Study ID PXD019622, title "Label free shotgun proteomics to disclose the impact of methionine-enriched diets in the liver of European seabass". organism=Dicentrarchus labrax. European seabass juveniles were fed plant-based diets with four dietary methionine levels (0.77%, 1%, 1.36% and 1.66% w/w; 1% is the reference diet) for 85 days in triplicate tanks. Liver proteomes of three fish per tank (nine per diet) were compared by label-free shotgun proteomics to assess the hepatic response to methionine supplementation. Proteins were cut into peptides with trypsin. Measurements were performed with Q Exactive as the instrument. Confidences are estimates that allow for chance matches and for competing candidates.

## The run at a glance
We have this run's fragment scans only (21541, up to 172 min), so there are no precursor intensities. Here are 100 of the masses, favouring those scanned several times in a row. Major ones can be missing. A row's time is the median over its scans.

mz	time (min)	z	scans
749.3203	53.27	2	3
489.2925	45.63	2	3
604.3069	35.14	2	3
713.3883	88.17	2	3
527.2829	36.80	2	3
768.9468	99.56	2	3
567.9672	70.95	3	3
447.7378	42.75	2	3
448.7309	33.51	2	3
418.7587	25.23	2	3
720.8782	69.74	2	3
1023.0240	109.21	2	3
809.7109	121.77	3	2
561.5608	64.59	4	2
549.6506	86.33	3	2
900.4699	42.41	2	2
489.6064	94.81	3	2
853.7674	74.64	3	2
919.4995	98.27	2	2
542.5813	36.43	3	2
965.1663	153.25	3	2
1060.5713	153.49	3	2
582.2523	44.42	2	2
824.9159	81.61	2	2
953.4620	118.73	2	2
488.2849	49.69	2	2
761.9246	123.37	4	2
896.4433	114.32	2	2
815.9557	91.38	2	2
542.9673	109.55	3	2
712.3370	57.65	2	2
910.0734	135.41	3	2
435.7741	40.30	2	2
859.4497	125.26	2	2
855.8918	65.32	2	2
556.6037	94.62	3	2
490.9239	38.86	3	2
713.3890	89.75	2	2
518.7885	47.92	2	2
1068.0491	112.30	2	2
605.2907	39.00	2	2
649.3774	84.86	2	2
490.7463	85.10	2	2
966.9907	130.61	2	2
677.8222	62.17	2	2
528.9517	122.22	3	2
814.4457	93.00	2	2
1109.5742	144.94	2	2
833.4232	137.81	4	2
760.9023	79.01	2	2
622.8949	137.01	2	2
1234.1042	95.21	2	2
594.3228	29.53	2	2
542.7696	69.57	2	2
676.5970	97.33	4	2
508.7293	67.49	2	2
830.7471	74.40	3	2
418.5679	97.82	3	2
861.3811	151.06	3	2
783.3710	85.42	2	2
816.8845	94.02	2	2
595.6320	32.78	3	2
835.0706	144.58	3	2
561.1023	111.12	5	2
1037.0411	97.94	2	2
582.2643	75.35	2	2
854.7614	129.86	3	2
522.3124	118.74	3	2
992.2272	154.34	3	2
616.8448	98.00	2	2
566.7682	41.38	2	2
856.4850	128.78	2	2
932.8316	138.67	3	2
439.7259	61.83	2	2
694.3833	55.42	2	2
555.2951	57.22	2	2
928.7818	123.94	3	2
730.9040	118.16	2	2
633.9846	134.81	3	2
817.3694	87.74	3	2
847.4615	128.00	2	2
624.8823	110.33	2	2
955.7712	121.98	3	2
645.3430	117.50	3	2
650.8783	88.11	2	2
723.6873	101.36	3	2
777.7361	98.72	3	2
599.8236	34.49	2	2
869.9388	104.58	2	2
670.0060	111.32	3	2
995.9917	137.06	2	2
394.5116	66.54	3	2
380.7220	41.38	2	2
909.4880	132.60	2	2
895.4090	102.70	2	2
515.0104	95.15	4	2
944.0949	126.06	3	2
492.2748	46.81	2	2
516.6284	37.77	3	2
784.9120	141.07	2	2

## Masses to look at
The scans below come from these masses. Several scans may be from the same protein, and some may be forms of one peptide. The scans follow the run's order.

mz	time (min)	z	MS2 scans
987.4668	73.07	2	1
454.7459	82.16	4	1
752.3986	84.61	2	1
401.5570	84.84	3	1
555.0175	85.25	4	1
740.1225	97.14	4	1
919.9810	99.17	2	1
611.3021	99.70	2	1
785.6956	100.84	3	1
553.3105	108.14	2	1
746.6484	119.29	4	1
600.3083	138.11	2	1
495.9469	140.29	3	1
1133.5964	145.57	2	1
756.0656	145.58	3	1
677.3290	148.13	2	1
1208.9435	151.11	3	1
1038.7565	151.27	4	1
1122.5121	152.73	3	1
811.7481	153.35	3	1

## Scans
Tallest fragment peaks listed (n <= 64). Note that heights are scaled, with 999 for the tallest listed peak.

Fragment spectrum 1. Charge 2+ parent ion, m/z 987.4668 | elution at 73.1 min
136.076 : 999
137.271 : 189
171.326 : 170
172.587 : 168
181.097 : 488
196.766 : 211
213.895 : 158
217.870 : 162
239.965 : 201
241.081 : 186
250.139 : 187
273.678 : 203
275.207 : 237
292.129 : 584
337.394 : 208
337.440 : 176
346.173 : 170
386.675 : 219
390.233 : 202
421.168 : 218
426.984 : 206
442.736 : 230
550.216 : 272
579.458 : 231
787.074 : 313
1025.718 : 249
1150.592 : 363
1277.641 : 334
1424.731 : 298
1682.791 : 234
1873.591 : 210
Matched peaks: 136.08 = imm(Y), 292.13 = b(2), 1277.64 = y(10), 1424.73 = y(11), 550.22 = b(4), 275.21 = y(2), 1682.79 = y(13), 421.17 = b(3), 390.23 = y(3)
Putative IDs:
1. YQEEFQNFQQELDKK, probable, 90%

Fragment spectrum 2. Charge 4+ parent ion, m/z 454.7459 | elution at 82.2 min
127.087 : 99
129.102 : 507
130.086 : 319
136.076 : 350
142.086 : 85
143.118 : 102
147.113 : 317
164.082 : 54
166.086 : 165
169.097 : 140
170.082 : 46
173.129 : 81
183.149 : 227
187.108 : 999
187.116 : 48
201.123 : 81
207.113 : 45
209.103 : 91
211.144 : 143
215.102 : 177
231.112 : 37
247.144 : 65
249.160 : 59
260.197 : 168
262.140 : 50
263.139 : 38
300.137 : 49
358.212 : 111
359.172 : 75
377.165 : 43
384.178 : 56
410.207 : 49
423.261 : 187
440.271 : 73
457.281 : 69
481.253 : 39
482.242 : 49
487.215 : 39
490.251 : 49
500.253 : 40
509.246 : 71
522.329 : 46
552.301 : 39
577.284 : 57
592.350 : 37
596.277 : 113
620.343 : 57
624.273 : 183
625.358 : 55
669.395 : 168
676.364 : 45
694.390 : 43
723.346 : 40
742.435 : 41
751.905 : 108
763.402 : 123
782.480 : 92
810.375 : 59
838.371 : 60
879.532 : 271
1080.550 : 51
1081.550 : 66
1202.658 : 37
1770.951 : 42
Matched peaks: 187.11 = a(2), 129.10 = y(1)-H2O, 136.08 = imm(Y), 130.09 = y(1)-NH3, 147.11 = y(1), 879.53 = y(7), 183.15 = internal PL-CO, 423.26 = y(3), 215.10 = b(2), 260.20 = y(2), 669.40 = y(5), 211.14 = internal PL, 358.21 = internal PLF, 751.91 = y(13)²⁺, 782.48 = y(6), 209.10 = internal AH, 440.27 = y(7)²⁺, 457.28 = internal PLFV, 247.14 = internal FV, 620.34 = internal PLFVY, 410.21 = internal FVY, 522.33 = y(4), 694.39 = y(12)²⁺, 263.14 = internal VY, 1202.66 = y(10)
Putative IDs:
1. VDVN[+0.9840]GKDAHPLFVYLK, probable, 90%

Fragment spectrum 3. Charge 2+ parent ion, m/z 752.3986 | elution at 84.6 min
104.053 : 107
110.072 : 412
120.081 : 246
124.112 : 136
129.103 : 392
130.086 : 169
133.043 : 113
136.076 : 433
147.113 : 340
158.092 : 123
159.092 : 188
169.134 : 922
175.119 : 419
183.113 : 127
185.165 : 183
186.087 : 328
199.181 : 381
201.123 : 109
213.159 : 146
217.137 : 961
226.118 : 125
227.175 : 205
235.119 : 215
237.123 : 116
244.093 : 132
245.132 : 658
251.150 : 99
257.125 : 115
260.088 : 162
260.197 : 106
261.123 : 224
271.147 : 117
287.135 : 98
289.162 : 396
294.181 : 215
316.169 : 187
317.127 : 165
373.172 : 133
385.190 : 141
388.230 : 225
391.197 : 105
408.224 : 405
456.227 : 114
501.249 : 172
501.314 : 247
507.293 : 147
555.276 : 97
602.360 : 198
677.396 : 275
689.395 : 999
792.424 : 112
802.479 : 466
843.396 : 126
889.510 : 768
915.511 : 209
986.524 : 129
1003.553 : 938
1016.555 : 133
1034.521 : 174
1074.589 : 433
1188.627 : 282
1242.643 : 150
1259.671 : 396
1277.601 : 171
Matched peaks: 408.22 = y(3), 129.10 = y(1)-H2O, 199.18 = a(2), 147.11 = y(1), 677.40 = y(6), 120.08 = imm(F), 294.18 = y(2), 227.18 = b(2), 1034.52 = y(9), 1277.60 = y(11), 130.09 = y(1)-NH3, 507.29 = y(4), 792.42 = y(7), 391.20 = y(3)-NH3
Putative IDs:
1. LLDQNQDGLVNFK, probable, 90%
Probably mixed in: LMANANSLSTLVNR [z=2] - 175.12 = y(1), 245.13 = b(2), 289.16 = y(2), 316.17 = b(3), 388.23 = y(3), 501.25 = b(5), 501.31 = y(4), 602.36 = y(5), 689.40 = y(6), 802.48 = y(7), 889.51 = y(8), 1003.55 = y(9), 1074.59 = y(10), 1188.63 = y(11), 1259.67 = y(12)

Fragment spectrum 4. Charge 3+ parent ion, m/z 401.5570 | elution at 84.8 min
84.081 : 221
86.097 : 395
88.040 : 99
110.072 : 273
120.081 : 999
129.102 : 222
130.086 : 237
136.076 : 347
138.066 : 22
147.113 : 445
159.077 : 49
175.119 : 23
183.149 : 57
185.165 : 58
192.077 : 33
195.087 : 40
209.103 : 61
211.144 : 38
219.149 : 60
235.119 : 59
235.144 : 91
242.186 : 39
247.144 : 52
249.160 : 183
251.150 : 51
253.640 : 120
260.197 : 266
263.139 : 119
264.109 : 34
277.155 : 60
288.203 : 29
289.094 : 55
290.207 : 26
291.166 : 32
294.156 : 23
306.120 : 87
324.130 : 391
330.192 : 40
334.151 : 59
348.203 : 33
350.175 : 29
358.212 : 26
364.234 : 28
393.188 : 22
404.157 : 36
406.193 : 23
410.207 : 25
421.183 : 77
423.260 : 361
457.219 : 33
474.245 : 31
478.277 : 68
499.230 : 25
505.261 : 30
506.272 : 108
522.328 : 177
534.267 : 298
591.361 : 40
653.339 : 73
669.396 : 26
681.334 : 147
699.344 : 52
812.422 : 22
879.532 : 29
Relative to scan 2, the neutral mass is about 613.31 Da lighter. Shared peaks include that scan's y(1), y(2), y(3), y(4), y(5) and y(7).
Matched peaks: 120.08 = imm(F), 147.11 = y(1), 86.10 = imm(L/I), 324.13 = b(3), 423.26 = y(3), 136.08 = imm(Y), 534.27 = b(5), 110.07 = imm(H), 260.20 = y(2), 130.09 = y(1)-NH3, 129.10 = y(1)-H2O, 84.08 = imm(K-NH3), 249.16 = internal YL-CO, 522.33 = y(4), 681.33 = b(6), 263.14 = internal VY, 506.27 = a(5), 88.04 = a(1), 235.14 = internal VY-CO, 306.12 = b(3)-H2O, 421.18 = b(4), 653.34 = a(6), 209.10 = internal AH, 277.16 = internal YL, 219.15 = internal FV-CO, 235.12 = internal HP, 183.15 = internal PL-CO, 247.14 = internal FV, 159.08 = a(2), 242.19 = y(2)-H2O, 211.14 = internal PL, 348.20 = internal HPL, 879.53 = y(7), 358.21 = internal PLF, 669.40 = y(5), 410.21 = internal FVY, 393.19 = a(4)
Putative IDs:
1. DAHPLFVYLK, confident, 99%

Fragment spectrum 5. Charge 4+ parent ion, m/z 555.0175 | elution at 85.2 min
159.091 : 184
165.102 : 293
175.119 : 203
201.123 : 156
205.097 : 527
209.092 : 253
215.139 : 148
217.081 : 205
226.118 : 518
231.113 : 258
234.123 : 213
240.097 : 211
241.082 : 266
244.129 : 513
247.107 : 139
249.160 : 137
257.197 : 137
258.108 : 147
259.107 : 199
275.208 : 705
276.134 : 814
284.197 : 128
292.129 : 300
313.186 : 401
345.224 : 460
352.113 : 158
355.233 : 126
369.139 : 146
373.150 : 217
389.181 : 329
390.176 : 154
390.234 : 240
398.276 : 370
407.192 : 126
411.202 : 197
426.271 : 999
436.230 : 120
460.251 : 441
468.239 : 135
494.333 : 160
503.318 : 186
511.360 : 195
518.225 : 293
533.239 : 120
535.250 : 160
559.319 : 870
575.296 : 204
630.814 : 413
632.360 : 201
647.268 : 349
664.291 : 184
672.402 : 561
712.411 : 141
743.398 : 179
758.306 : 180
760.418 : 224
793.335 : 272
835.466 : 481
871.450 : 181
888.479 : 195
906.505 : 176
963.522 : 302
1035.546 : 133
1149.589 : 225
Relative to scan 1, this peptide measures about 243.12 Da heavier. Recurring here: that scan's y(2) and y(3). Moved by the same mass: scan 1's b(2) to 535.25 (b(4) here), b(3) to 664.29 (b(5) here), b(4) to 793.34 (b(6) here).
Matched peaks: 275.21 = y(2), 226.12 = b(2)-H2O, 244.13 = b(2), 630.81 = y(10)-NH3²⁺, 647.27 = b(5)-NH3, 389.18 = b(3)-H2O, 518.23 = b(4)-NH3, 793.34 = b(6), 390.23 = y(3), 1149.59 = y(9), 760.42 = y(6), 575.30 = y(9)²⁺, 632.36 = y(5), 888.48 = y(7), 503.32 = y(4), 664.29 = b(5), 871.45 = y(7)-NH3, 743.40 = y(6)-NH3, 535.25 = b(4), 390.18 = internal FQN, 257.20 = y(2)-H2O, 1035.55 = y(8), 407.19 = b(3), 436.23 = y(7)-NH3²⁺, 533.24 = internal FQQE
Putative IDs:
1. DKYQEEFQNFQQELDKK, confident, 99%

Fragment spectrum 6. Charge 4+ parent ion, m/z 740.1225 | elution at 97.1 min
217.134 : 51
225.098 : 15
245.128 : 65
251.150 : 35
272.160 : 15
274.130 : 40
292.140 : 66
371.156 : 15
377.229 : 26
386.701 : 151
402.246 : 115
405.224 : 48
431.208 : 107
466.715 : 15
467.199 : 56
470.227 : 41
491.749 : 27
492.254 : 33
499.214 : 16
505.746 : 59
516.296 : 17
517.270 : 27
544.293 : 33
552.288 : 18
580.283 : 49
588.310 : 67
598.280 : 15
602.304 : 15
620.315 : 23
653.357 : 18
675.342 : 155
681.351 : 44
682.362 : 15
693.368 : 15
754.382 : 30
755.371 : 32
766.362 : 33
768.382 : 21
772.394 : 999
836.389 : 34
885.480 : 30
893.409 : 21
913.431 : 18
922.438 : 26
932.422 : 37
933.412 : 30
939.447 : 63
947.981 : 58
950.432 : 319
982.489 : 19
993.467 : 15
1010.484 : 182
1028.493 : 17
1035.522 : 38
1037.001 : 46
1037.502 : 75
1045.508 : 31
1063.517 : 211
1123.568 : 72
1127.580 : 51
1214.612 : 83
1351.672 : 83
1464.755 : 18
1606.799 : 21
Matched peaks: 772.39 = y(7), 950.43 = b(10), 1063.52 = b(11), 675.34 = y(6), 386.70 = y(7)²⁺, 402.25 = y(3), 431.21 = internal PFW, 1351.67 = y(13), 1214.61 = y(12), 1037.50 = b(20)²⁺ iso1, 588.31 = y(5), 292.14 = b(3), 245.13 = internal PF, 947.98 = y(17)²⁺, 1127.58 = y(11), 217.13 = internal PF-CO, 405.22 = b(4), 1037.00 = b(20)²⁺, 681.35 = internal PFWIH, 274.13 = b(3)-H2O, 1035.52 = a(11), 932.42 = b(10)-H2O, 251.15 = internal HL, 836.39 = b(8), 492.25 = b(5), 544.29 = internal IPFW, 755.37 = y(7)-NH3, 1045.51 = b(11)-H2O, 933.41 = b(10)-NH3, 885.48 = y(8), 754.38 = y(7)-H2O, 517.27 = y(4), 377.23 = a(4), 922.44 = a(10), 620.32 = b(6), 1606.80 = b(15), 768.38 = internal PFWIHS, 893.41 = b(9), 1464.76 = y(14), 1028.49 = b(20)-NH3²⁺, 499.21 = internal PSADQ, 602.30 = b(6)-H2O, 598.28 = internal PSADQV, 371.16 = internal PSAD, 466.72 = b(10)-H2O²⁺, 225.10 = internal HS
Putative IDs:
1. GPHLSQTDGGIPFWIHSGNAIPSADQVR, confident, 99%

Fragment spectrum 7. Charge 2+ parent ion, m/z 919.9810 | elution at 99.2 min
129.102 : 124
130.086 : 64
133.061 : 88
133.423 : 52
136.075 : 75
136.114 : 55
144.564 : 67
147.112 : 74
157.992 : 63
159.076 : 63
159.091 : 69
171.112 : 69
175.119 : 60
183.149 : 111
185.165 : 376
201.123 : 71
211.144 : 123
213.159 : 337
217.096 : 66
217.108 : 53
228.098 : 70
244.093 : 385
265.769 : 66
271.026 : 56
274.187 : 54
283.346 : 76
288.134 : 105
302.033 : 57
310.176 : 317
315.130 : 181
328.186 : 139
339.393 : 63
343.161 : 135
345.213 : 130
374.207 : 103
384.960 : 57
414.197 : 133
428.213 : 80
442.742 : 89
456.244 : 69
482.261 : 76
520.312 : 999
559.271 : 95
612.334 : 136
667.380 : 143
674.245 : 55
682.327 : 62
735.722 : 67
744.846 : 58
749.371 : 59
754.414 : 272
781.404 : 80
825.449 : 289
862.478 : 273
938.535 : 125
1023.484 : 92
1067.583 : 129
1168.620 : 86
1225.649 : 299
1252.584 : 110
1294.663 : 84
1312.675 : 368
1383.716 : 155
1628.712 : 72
Matched peaks: 520.31 = y(4), 244.09 = internal DQ, 185.17 = a(2), 1312.68 = y(12), 213.16 = b(2), 310.18 = y(2), 1225.65 = y(11), 825.45 = y(7), 754.41 = y(6), 315.13 = internal DQA, 1383.72 = y(13), 667.38 = y(5), 328.19 = b(3), 343.16 = internal VDQ, 414.20 = internal VDQA, 1067.58 = y(9), 938.54 = y(8), 129.10 = y(1)-H2O, 211.14 = internal PI, 183.15 = internal PI-CO, 374.21 = internal PIY, 1168.62 = y(10), 1294.66 = y(12)-H2O, 136.08 = imm(Y), 147.11 = y(1), 456.24 = b(4), 130.09 = y(1)-NH3, 159.08 = internal AS
Putative IDs:
1. IVDQASGTEIASFPIYK, confident, 99%

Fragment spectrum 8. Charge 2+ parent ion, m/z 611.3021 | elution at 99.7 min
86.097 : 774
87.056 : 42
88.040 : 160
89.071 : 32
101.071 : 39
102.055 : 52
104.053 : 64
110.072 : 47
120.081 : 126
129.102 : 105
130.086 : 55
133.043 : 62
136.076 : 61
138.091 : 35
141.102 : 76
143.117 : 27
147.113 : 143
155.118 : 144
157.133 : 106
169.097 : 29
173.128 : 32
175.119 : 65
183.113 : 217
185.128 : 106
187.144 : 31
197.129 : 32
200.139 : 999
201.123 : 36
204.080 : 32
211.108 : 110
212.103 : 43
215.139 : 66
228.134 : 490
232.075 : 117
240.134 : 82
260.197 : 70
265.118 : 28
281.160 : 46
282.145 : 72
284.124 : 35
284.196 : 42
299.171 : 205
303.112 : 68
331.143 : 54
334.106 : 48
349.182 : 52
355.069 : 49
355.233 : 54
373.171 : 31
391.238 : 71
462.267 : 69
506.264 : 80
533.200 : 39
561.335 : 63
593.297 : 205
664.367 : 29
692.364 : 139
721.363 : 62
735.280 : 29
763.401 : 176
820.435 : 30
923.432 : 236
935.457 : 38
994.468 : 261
Matched peaks: 200.14 = a(2), 86.10 = imm(L/I), 228.13 = b(2), 994.47 = y(9), 923.43 = y(8), 299.17 = b(3), 593.30 = y(5), 763.40 = y(7), 88.04 = imm(D), 147.11 = y(1), 692.36 = y(6), 232.08 = internal AC[+57.0215], 211.11 = b(2)-NH3, 185.13 = internal LA, 157.13 = internal LA-CO, 129.10 = y(1)-H2O, 506.26 = y(4), 282.15 = b(3)-NH3, 391.24 = y(3), 260.20 = y(2), 303.11 = internal AC[+57.0215]A, 104.05 = imm(M), 133.04 = imm(C(cam)), 130.09 = y(1)-NH3, 331.14 = internal C[+57.0215]AV, 334.11 = internal SDM, 281.16 = b(3)-H2O, 87.06 = a(1), 204.08 = internal AC[+57.0215]-CO, 373.17 = internal AVSD
Putative IDs:
1. NLAC[+57.0215]AVSDMLK, confident, 99%

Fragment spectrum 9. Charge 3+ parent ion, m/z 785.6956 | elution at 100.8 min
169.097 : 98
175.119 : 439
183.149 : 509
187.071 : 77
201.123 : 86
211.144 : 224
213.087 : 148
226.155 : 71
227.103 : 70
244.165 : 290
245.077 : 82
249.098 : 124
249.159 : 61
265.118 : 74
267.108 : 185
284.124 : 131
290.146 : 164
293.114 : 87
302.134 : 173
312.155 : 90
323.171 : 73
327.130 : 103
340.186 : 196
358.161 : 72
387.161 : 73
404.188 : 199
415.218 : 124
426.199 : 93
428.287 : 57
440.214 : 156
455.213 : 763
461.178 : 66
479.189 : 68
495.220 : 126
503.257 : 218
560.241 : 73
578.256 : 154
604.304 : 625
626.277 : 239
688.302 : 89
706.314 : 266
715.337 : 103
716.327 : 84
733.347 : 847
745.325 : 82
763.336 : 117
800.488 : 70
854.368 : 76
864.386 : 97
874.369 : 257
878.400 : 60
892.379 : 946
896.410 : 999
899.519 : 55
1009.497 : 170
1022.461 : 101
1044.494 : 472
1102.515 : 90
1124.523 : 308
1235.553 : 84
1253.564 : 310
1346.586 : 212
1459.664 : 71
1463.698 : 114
Matched peaks: 896.41 = y(7), 892.38 = b(8), 733.35 = y(6), 455.21 = internal PIED, 604.30 = y(5), 183.15 = internal PI-CO, 175.12 = y(1), 1253.56 = y(10), 1124.52 = y(9), 706.31 = b(6), 874.37 = b(8)-H2O, 626.28 = internal PDVQGE, 211.14 = internal PI, 503.26 = y(4), 1346.59 = b(12), 404.19 = y(3), 340.19 = internal EPI, 267.11 = b(2), 1009.50 = y(8), 290.15 = y(2), 440.21 = internal PDVQ, 578.26 = b(5), 213.09 = internal PD, 284.12 = internal GEP, 495.22 = b(9)²⁺, 249.10 = b(2)-H2O, 763.34 = b(7), 1463.70 = y(12), 715.34 = y(6)-H2O, 864.39 = a(8), 312.16 = internal PDV, 1102.52 = b(10), 688.30 = b(6)-H2O, 293.11 = internal YE, 201.12 = internal TV, 1235.55 = y(10)-H2O, 716.33 = y(6)-NH3, 745.33 = b(7)-H2O, 245.08 = internal ED, 187.07 = internal GE, 265.12 = internal YE-CO, 387.16 = y(3)-NH3, 560.24 = b(5)-H2O, 358.16 = internal IED, 1459.66 = b(13), 227.10 = internal EP, 479.19 = b(4), 461.18 = b(4)-H2O, 878.40 = y(7)-H2O
Putative IDs:
1. EHPDVQGEPIEDLYETVNDR, confident, 99%

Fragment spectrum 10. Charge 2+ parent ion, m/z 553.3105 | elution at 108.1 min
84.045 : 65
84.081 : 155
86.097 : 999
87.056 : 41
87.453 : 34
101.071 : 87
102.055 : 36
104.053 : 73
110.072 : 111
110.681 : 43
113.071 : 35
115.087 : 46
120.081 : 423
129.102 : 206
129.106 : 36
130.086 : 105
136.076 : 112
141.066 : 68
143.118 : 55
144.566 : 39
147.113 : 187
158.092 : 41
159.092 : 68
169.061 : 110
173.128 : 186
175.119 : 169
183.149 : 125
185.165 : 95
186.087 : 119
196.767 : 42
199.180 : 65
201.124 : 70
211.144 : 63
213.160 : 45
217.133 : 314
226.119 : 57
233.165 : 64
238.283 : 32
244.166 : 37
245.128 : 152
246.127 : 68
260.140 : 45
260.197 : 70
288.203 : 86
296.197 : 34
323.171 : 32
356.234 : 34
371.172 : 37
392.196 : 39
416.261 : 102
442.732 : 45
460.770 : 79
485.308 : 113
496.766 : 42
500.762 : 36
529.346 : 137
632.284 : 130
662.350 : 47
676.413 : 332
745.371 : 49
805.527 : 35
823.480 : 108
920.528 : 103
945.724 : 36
Matched peaks: 86.10 = imm(L/I), 120.08 = imm(F), 676.41 = y(5), 217.13 = internal PF-CO, 175.12 = y(1), 245.13 = internal PF, 529.35 = y(4), 186.09 = b(2), 169.06 = b(2)-NH3, 823.48 = y(6), 920.53 = y(7), 416.26 = y(3), 101.07 = imm(Q), 460.77 = y(7)²⁺, 84.05 = imm(Q-NH3), 87.06 = imm(N), 158.09 = a(2), 392.20 = internal PFF
Putative IDs:
1. ANPFFILQR, confident, 98%

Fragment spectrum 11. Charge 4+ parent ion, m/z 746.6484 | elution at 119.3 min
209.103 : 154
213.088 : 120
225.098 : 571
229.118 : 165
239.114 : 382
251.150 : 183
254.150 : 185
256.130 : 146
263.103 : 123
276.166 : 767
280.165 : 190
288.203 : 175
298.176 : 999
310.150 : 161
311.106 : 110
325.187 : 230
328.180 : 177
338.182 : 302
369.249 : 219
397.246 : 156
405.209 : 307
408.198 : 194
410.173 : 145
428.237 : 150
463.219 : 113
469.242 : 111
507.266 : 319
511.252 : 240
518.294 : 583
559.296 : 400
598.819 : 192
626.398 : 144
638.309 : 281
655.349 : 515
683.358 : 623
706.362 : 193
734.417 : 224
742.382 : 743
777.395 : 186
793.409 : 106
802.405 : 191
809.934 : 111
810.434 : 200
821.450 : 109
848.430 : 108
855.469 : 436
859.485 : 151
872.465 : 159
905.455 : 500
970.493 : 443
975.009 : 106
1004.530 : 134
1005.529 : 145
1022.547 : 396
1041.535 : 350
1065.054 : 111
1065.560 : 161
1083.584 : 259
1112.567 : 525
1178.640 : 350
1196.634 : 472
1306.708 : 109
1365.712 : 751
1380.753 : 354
Matched peaks: nothing assigned
Putative IDs: not identified

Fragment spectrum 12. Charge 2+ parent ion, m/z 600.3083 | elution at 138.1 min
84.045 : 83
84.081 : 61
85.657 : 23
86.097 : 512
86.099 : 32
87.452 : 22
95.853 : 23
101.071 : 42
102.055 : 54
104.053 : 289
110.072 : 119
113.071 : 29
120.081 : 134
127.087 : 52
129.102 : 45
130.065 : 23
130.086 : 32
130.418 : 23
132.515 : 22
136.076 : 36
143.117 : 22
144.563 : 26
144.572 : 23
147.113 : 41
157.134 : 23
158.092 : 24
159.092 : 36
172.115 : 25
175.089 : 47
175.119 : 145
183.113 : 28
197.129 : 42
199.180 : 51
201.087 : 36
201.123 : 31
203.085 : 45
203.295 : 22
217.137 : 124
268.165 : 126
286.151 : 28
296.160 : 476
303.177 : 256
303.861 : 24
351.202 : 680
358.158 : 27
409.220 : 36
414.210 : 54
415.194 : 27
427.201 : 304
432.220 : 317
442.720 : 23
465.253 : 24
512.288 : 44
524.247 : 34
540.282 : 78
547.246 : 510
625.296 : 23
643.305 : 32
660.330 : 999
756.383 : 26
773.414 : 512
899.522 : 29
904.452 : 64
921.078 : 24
Matched peaks: 660.33 = y(5), 86.10 = imm(L/I), 773.41 = y(6), 547.25 = y(4), 296.16 = b(3), 432.22 = y(3), 427.20 = b(4), 104.05 = imm(M), 303.18 = y(2), 175.12 = y(1), 268.17 = a(3), 84.05 = a(1), 540.28 = b(5), 904.45 = y(7), 414.21 = y(3)-H2O, 102.06 = imm(E), 175.09 = internal AM-CO, 203.09 = internal AM, 512.29 = a(5), 197.13 = a(2), 101.07 = imm(Q), 643.31 = y(5)-NH3, 286.15 = y(2)-NH3, 358.16 = internal LDE, 415.19 = y(3)-NH3, 756.38 = y(6)-NH3, 158.09 = y(1)-NH3
Putative IDs:
1. [-17.0265]-QLAMILDEQR, confident, 99%

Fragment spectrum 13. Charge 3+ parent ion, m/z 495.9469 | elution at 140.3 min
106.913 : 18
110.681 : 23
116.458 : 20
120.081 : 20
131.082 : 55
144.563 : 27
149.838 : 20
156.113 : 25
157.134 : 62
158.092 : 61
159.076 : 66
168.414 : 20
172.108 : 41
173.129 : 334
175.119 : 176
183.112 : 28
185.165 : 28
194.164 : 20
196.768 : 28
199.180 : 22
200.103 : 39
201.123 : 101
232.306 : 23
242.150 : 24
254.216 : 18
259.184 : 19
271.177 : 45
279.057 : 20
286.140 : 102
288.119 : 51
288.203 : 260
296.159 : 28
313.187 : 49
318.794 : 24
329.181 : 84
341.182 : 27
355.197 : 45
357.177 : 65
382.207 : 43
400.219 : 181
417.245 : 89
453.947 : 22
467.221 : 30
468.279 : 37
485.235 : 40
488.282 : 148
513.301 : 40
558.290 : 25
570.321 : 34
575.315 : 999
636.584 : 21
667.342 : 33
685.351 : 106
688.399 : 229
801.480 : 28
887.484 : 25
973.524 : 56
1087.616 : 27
Matched peaks: 575.32 = y(5), 173.13 = a(2), 288.20 = y(2), 688.40 = y(6), 400.22 = b(4), 175.12 = y(1), 488.28 = y(4), 685.35 = b(7), 286.14 = internal LGD, 201.12 = b(2), 417.25 = y(3), 329.18 = b(3), 159.08 = internal SA, 357.18 = internal ALGD, 158.09 = y(1)-NH3, 973.52 = y(9), 131.08 = internal SA-CO, 288.12 = internal SAE, 313.19 = internal LQA, 271.18 = y(2)-NH3, 382.21 = b(4)-H2O, 172.11 = internal QA-CO, 513.30 = b(5), 200.10 = internal QA, 570.32 = b(6), 667.34 = b(7)-H2O, 183.11 = b(2)-H2O, 801.48 = y(7), 558.29 = y(5)-NH3, 242.15 = internal LQ
Putative IDs:
1. SLQALGDIISAELR, confident, 99%

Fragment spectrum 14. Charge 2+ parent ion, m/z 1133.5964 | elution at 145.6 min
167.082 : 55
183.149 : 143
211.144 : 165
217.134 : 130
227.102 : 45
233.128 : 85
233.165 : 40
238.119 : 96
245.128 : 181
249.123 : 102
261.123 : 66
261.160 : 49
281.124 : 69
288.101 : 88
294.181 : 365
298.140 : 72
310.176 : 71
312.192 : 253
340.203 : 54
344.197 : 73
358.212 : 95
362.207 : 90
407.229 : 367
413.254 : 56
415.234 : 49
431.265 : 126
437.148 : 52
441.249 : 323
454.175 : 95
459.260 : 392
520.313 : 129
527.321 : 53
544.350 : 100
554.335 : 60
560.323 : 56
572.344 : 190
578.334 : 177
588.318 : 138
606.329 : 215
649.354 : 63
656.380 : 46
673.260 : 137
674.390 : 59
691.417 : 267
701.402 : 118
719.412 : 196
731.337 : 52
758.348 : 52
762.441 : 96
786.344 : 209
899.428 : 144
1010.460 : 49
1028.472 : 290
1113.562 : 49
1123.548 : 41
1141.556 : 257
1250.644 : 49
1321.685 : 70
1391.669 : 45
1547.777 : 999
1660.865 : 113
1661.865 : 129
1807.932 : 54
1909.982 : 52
Matched peaks: 1547.78 = y(13), 459.26 = b(4), 407.23 = y(3), 294.18 = internal PLT-H2O, 441.25 = b(4)-H2O, 691.42 = a(6), 312.19 = internal PLT, 606.33 = b(5), 719.41 = b(6), 572.34 = internal PLTFI, 245.13 = b(2), 578.33 = a(5), 211.14 = internal PL, 183.15 = internal PL-CO, 588.32 = b(5)-H2O, 673.26 = internal PEASC[+57.0215]Q, 217.13 = a(2), 520.31 = y(4), 1661.87 = y(14) iso1, 431.27 = a(4), 701.40 = b(6)-H2O, 1660.87 = y(14), 249.12 = internal TF, 762.44 = y(6), 358.21 = b(3), 362.21 = internal LTF, 233.13 = internal PY-CO, 344.20 = internal LTF-H2O, 298.14 = internal PEA, 310.18 = y(2), 1321.69 = y(11), 261.12 = internal PY, 649.35 = y(5), 1807.93 = y(15), 340.20 = b(3)-H2O, 1250.64 = y(10), 261.16 = internal FI, 1391.67 = b(12), 227.10 = internal PE, 233.17 = internal FI-CO
Putative IDs:
1. FPLTFIPEASC[+57.0215]QILELPYK, confident, 99%

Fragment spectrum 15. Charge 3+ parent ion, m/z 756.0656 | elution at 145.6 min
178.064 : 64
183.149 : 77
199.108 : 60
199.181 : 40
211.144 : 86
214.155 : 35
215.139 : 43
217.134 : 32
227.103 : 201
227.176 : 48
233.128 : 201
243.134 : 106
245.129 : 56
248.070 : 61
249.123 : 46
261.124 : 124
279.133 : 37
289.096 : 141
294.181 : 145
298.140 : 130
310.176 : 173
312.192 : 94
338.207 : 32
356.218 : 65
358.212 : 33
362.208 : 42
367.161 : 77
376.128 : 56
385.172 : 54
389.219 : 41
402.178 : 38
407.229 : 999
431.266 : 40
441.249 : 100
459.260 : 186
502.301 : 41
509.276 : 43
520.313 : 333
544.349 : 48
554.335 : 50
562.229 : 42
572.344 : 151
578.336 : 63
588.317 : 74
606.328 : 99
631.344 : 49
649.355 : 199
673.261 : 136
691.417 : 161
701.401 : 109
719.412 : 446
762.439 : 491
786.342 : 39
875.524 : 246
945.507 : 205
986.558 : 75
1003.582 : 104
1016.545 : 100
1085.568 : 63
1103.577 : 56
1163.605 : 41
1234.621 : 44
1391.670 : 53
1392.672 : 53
Same neutral mass as scan 14, at another charge and at about the same time. The peaks in common include scan 14's b(5), b(6), b(12), y(2), y(3), y(4), y(5) and y(6).
Matched peaks: 407.23 = y(3), 762.44 = y(6), 719.41 = b(6), 520.31 = y(4), 875.52 = y(7), 945.51 = b(8), 227.10 = internal PE, 233.13 = internal PY-CO, 649.36 = y(5), 459.26 = b(4), 310.18 = y(2), 691.42 = a(6), 572.34 = internal PLTFI, 294.18 = internal PLT-H2O, 289.10 = internal C[+57.0215]Q, 673.26 = internal PEASC[+57.0215]Q, 298.14 = internal PEA, 261.12 = internal PY, 701.40 = b(6)-H2O, 243.13 = internal LE, 1003.58 = y(8), 441.25 = b(4)-H2O, 1016.55 = b(9), 606.33 = b(5), 312.19 = internal PLT, 211.14 = internal PL, 183.15 = internal PL-CO, 986.56 = y(8)-NH3, 588.32 = b(5)-H2O, 356.22 = internal ILE, 1085.57 = b(10)-H2O, 578.34 = a(5), 248.07 = internal SC[+57.0215], 199.11 = internal PE-CO, 245.13 = b(2), 1103.58 = b(10), 376.13 = internal SC[+57.0215]Q, 385.17 = internal PEAS, 1392.67 = b(12) iso1, 1391.67 = b(12), 631.34 = y(5)-H2O, 227.18 = internal IL, 249.12 = internal TF, 215.14 = internal LT, 362.21 = internal LTF, 1163.61 = y(9), 502.30 = y(4)-H2O, 389.22 = y(3)-H2O, 431.27 = a(4), 199.18 = internal IL-CO, 402.18 = internal C[+57.0215]QI, 358.21 = b(3), 217.13 = a(2), 338.21 = internal ILE-H2O
Putative IDs:
1. FPLTFIPEASC[+57.0215]QILELPYK, confident, 99%

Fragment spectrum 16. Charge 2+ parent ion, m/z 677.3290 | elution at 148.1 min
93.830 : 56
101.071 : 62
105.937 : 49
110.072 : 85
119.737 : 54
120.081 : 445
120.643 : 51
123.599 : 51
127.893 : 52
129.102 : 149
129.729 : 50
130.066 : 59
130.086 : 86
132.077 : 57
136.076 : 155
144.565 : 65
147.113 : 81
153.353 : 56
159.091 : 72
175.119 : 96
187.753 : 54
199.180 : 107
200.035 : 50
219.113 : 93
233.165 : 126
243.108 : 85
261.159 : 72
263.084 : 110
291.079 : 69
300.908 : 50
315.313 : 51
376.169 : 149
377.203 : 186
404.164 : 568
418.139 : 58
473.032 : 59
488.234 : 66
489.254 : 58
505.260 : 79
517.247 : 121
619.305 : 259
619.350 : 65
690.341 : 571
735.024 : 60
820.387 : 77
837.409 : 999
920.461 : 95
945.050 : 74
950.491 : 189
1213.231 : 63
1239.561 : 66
Matched peaks: nothing assigned
Putative IDs: no reliable match

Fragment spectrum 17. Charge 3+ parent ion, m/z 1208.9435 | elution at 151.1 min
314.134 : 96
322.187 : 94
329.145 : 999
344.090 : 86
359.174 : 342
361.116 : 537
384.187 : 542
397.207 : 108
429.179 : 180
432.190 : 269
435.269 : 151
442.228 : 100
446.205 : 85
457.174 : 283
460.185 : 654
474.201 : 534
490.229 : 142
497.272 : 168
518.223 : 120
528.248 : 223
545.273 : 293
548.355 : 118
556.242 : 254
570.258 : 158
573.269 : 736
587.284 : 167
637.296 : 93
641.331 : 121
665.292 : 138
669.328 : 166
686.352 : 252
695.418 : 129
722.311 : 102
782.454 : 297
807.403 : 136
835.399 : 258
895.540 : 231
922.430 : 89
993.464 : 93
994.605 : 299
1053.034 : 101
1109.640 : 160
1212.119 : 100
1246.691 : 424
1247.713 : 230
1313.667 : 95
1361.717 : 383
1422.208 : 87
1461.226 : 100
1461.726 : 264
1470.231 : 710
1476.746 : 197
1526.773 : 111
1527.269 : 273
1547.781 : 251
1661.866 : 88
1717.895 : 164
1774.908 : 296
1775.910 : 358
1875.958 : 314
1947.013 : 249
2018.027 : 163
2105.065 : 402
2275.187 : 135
Matched peaks: 329.15 = b(3), 573.27 = b(5), 1470.23 = y(28)²⁺, 460.19 = b(4), 361.12 = internal DNM, 474.20 = internal DNMI, 1246.69 = y(10), 2105.07 = y(20), 1361.72 = y(11), 1775.91 = y(16) iso1, 359.17 = internal NMI, 1875.96 = y(17), 994.61 = y(8), 782.45 = y(6), 1774.91 = y(16), 545.27 = a(5), 1527.27 = y(29)²⁺ iso1, 432.19 = a(4), 1461.73 = y(28)-NH3²⁺, 556.24 = b(5)-NH3, 686.35 = b(6), 1547.78 = y(13), 895.54 = y(7), 1476.75 = y(12), 669.33 = b(6)-NH3, 1717.90 = y(15), 2018.03 = y(19), 1109.64 = y(9), 435.27 = y(3), 665.29 = internal PSEGFF, 695.42 = y(5), 518.22 = internal PSEGF, 548.36 = y(4), 1526.77 = y(29)²⁺, 1053.03 = y(20)²⁺, 1461.23 = y(28)-H2O²⁺, 314.13 = internal PSE, 1313.67 = y(25)²⁺, 322.19 = y(2)
Putative IDs:
1. VDNMIIPSEGFFGISAATGGLADDHDVLSFLLFR, confident, 99%

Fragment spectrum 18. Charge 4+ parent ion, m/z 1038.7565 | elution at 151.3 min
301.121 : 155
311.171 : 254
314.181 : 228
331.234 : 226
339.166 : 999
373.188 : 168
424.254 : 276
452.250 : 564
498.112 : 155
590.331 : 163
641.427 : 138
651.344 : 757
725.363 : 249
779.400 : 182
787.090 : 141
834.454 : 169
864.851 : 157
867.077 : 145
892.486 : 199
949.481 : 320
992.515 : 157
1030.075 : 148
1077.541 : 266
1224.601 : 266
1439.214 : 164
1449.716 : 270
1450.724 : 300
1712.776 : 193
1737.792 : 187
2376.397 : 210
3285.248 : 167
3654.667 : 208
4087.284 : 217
Matched peaks: 339.17 = b(3), 651.34 = b(6), 452.25 = b(4), 949.48 = y(8), 1450.72 = y(12) iso1, 424.25 = a(4), 1449.72 = y(12), 1077.54 = y(9), 1224.60 = y(10), 311.17 = a(3), 725.36 = y(12)²⁺, 331.23 = y(3), 779.40 = b(8), 834.45 = y(7), 373.19 = internal PQF, 590.33 = y(5), 992.52 = b(10)
Putative IDs:
1. [-17.0265]-QNLLQAAGNVGQASGELLSHIGETDTDPQFQDMLMQLAK, probable, 90%

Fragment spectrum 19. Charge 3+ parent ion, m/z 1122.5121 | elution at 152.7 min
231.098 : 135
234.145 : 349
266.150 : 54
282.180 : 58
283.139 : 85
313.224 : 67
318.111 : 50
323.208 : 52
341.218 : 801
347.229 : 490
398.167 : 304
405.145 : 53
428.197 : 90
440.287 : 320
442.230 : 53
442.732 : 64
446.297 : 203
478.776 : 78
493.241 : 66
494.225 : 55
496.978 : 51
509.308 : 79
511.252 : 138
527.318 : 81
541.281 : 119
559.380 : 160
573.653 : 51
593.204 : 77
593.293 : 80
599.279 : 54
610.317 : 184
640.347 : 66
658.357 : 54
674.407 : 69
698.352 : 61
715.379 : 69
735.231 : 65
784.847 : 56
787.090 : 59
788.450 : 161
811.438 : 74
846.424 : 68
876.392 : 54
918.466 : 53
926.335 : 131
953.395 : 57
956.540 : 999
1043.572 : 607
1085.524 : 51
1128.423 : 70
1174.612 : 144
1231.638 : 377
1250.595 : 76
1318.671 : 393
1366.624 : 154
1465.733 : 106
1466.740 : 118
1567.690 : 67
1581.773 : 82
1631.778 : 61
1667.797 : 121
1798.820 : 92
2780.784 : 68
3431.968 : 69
Matched peaks: 956.54 = y(9), 341.22 = b(3), 1043.57 = y(10), 347.23 = y(3), 1318.67 = y(13), 1231.64 = y(12), 234.15 = y(2), 440.29 = b(4), 398.17 = internal PAND, 446.30 = y(4), 610.32 = internal PANDLV, 788.45 = y(7), 559.38 = y(5), 1174.61 = y(11), 511.25 = internal PANDL, 1667.80 = y(16), 1466.74 = y(14) iso1, 1465.73 = y(14), 1798.82 = y(17), 283.14 = internal PAN, 527.32 = b(5), 509.31 = b(5)-H2O, 478.78 = y(9)²⁺, 1250.60 = b(12), 674.41 = y(6), 715.38 = b(7), 846.42 = b(8), 313.22 = a(3), 1567.69 = b(15), 640.35 = b(6)-H2O, 698.35 = b(7)-NH3, 658.36 = b(6), 405.15 = internal AMSD, 442.23 = internal NDLV, 323.21 = b(3)-H2O, 318.11 = internal MAD
Putative IDs:
1. NILVSMGMADAFDMAMSDFSGMSPANDLVLSK, confident, 99%

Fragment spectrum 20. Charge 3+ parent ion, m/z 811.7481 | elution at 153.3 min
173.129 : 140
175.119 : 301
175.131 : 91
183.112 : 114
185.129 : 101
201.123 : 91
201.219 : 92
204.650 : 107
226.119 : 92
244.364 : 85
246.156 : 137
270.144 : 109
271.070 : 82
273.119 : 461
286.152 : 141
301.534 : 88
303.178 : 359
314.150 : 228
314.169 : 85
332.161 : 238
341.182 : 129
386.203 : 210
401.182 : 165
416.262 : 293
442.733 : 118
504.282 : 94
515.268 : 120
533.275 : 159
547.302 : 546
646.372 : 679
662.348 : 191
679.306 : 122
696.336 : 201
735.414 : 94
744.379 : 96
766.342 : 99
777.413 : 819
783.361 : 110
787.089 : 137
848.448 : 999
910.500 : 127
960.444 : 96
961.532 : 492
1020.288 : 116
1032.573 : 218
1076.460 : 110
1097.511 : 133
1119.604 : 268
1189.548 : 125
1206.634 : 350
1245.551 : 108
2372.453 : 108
Matched peaks: 848.45 = y(8), 777.41 = y(7), 646.37 = y(6), 547.30 = y(5), 961.53 = y(9), 273.12 = b(3), 303.18 = y(3), 1206.63 = y(12), 175.12 = y(1), 416.26 = y(4), 1119.60 = y(11), 332.16 = internal SPF, 314.15 = internal SPF-H2O, 1032.57 = y(10), 386.20 = b(4), 696.34 = b(6), 533.28 = b(5), 286.15 = y(3)-NH3, 173.13 = internal SI-CO, 246.16 = y(2), 679.31 = b(6)-NH3, 183.11 = internal SI-H2O, 783.36 = b(7), 185.13 = internal AL, 766.34 = b(7)-NH3, 201.12 = internal SI
Putative IDs:
1. TGNIFYSPFSISSALAMVMLGAR, confident, 99%

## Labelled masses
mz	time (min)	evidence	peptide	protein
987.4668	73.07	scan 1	YQEEFQNFQQELDKK	lman1
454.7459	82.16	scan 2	VDVN[+0.9840]GKDAHPLFVYLK	GPX
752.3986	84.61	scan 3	LLDQNQDGLVNFK	TBC1 domain family member 9B (A0A8P4KN37)
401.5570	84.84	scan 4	DAHPLFVYLK	GPX
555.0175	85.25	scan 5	DKYQEEFQNFQQELDKK	lman1
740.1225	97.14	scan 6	GPHLSQTDGGIPFWIHSGNAIPSADQVR	lman1
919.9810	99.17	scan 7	IVDQASGTEIASFPIYK	rabgap1l
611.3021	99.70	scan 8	NLAC[+57.0215]AVSDMLK	Talin 1 (A0A8C4IDA6)
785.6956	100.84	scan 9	EHPDVQGEPIEDLYETVNDR	lman1
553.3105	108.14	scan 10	ANPFFILQR	TBC1 domain family member 9B (A0A8P4KN37)
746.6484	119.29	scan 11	no label	-
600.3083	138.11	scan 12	[-17.0265]-QLAMILDEQR	lman1
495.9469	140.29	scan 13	SLQALGDIISAELR	farsa
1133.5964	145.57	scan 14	FPLTFIPEASC[+57.0215]QILELPYK	ILEU
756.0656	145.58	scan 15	FPLTFIPEASC[+57.0215]QILELPYK	ILEU
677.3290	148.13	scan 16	no label	-
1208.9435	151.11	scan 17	VDNMIIPSEGFFGISAATGGLADDHDVLSFLLFR	lman1
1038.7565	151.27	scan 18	[-17.0265]-QNLLQAAGNVGQASGELLSHIGETDTDPQFQDMLMQLAK	Talin 1 (A0A8C4IDA6)
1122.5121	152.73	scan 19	NILVSMGMADAFDMAMSDFSGMSPANDLVLSK	ILEU
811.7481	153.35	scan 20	TGNIFYSPFSISSALAMVMLGAR	ILEU

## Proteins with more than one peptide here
- Scans 1, 5, 6, 9, 12 and 17: 6 peptides of Lectin, mannose-binding, 1 (lman1, A0A8C4H2J1). These scans cover residues 56-83, 235-268, 283-299, 306-325 and 347-356 of its 527 residues.
- Scans 2 and 4: 2 peptides of Glutathione peroxidase (GPX, E6ZG62). These scans cover residues 57-72 of its 142 residues.
- Scans 3 and 10: 2 peptides of TBC1 domain family member 9B (LOC127374467, A0A8P4KN37). These scans cover residues 20-28 and 882-894 of its 1210 residues.
- Scans 8 and 18: 2 peptides of Talin 1 (A0A8C4IDA6). These scans cover residues 640-650 and 661-699 of its 2567 residues.
- Scans 14, 15, 19 and 20: 3 peptides of Leukocyte elastase inhibitor (ILEU, E6ZI89). These scans cover residues 28-50, 208-226 and 290-321 of its 384 residues.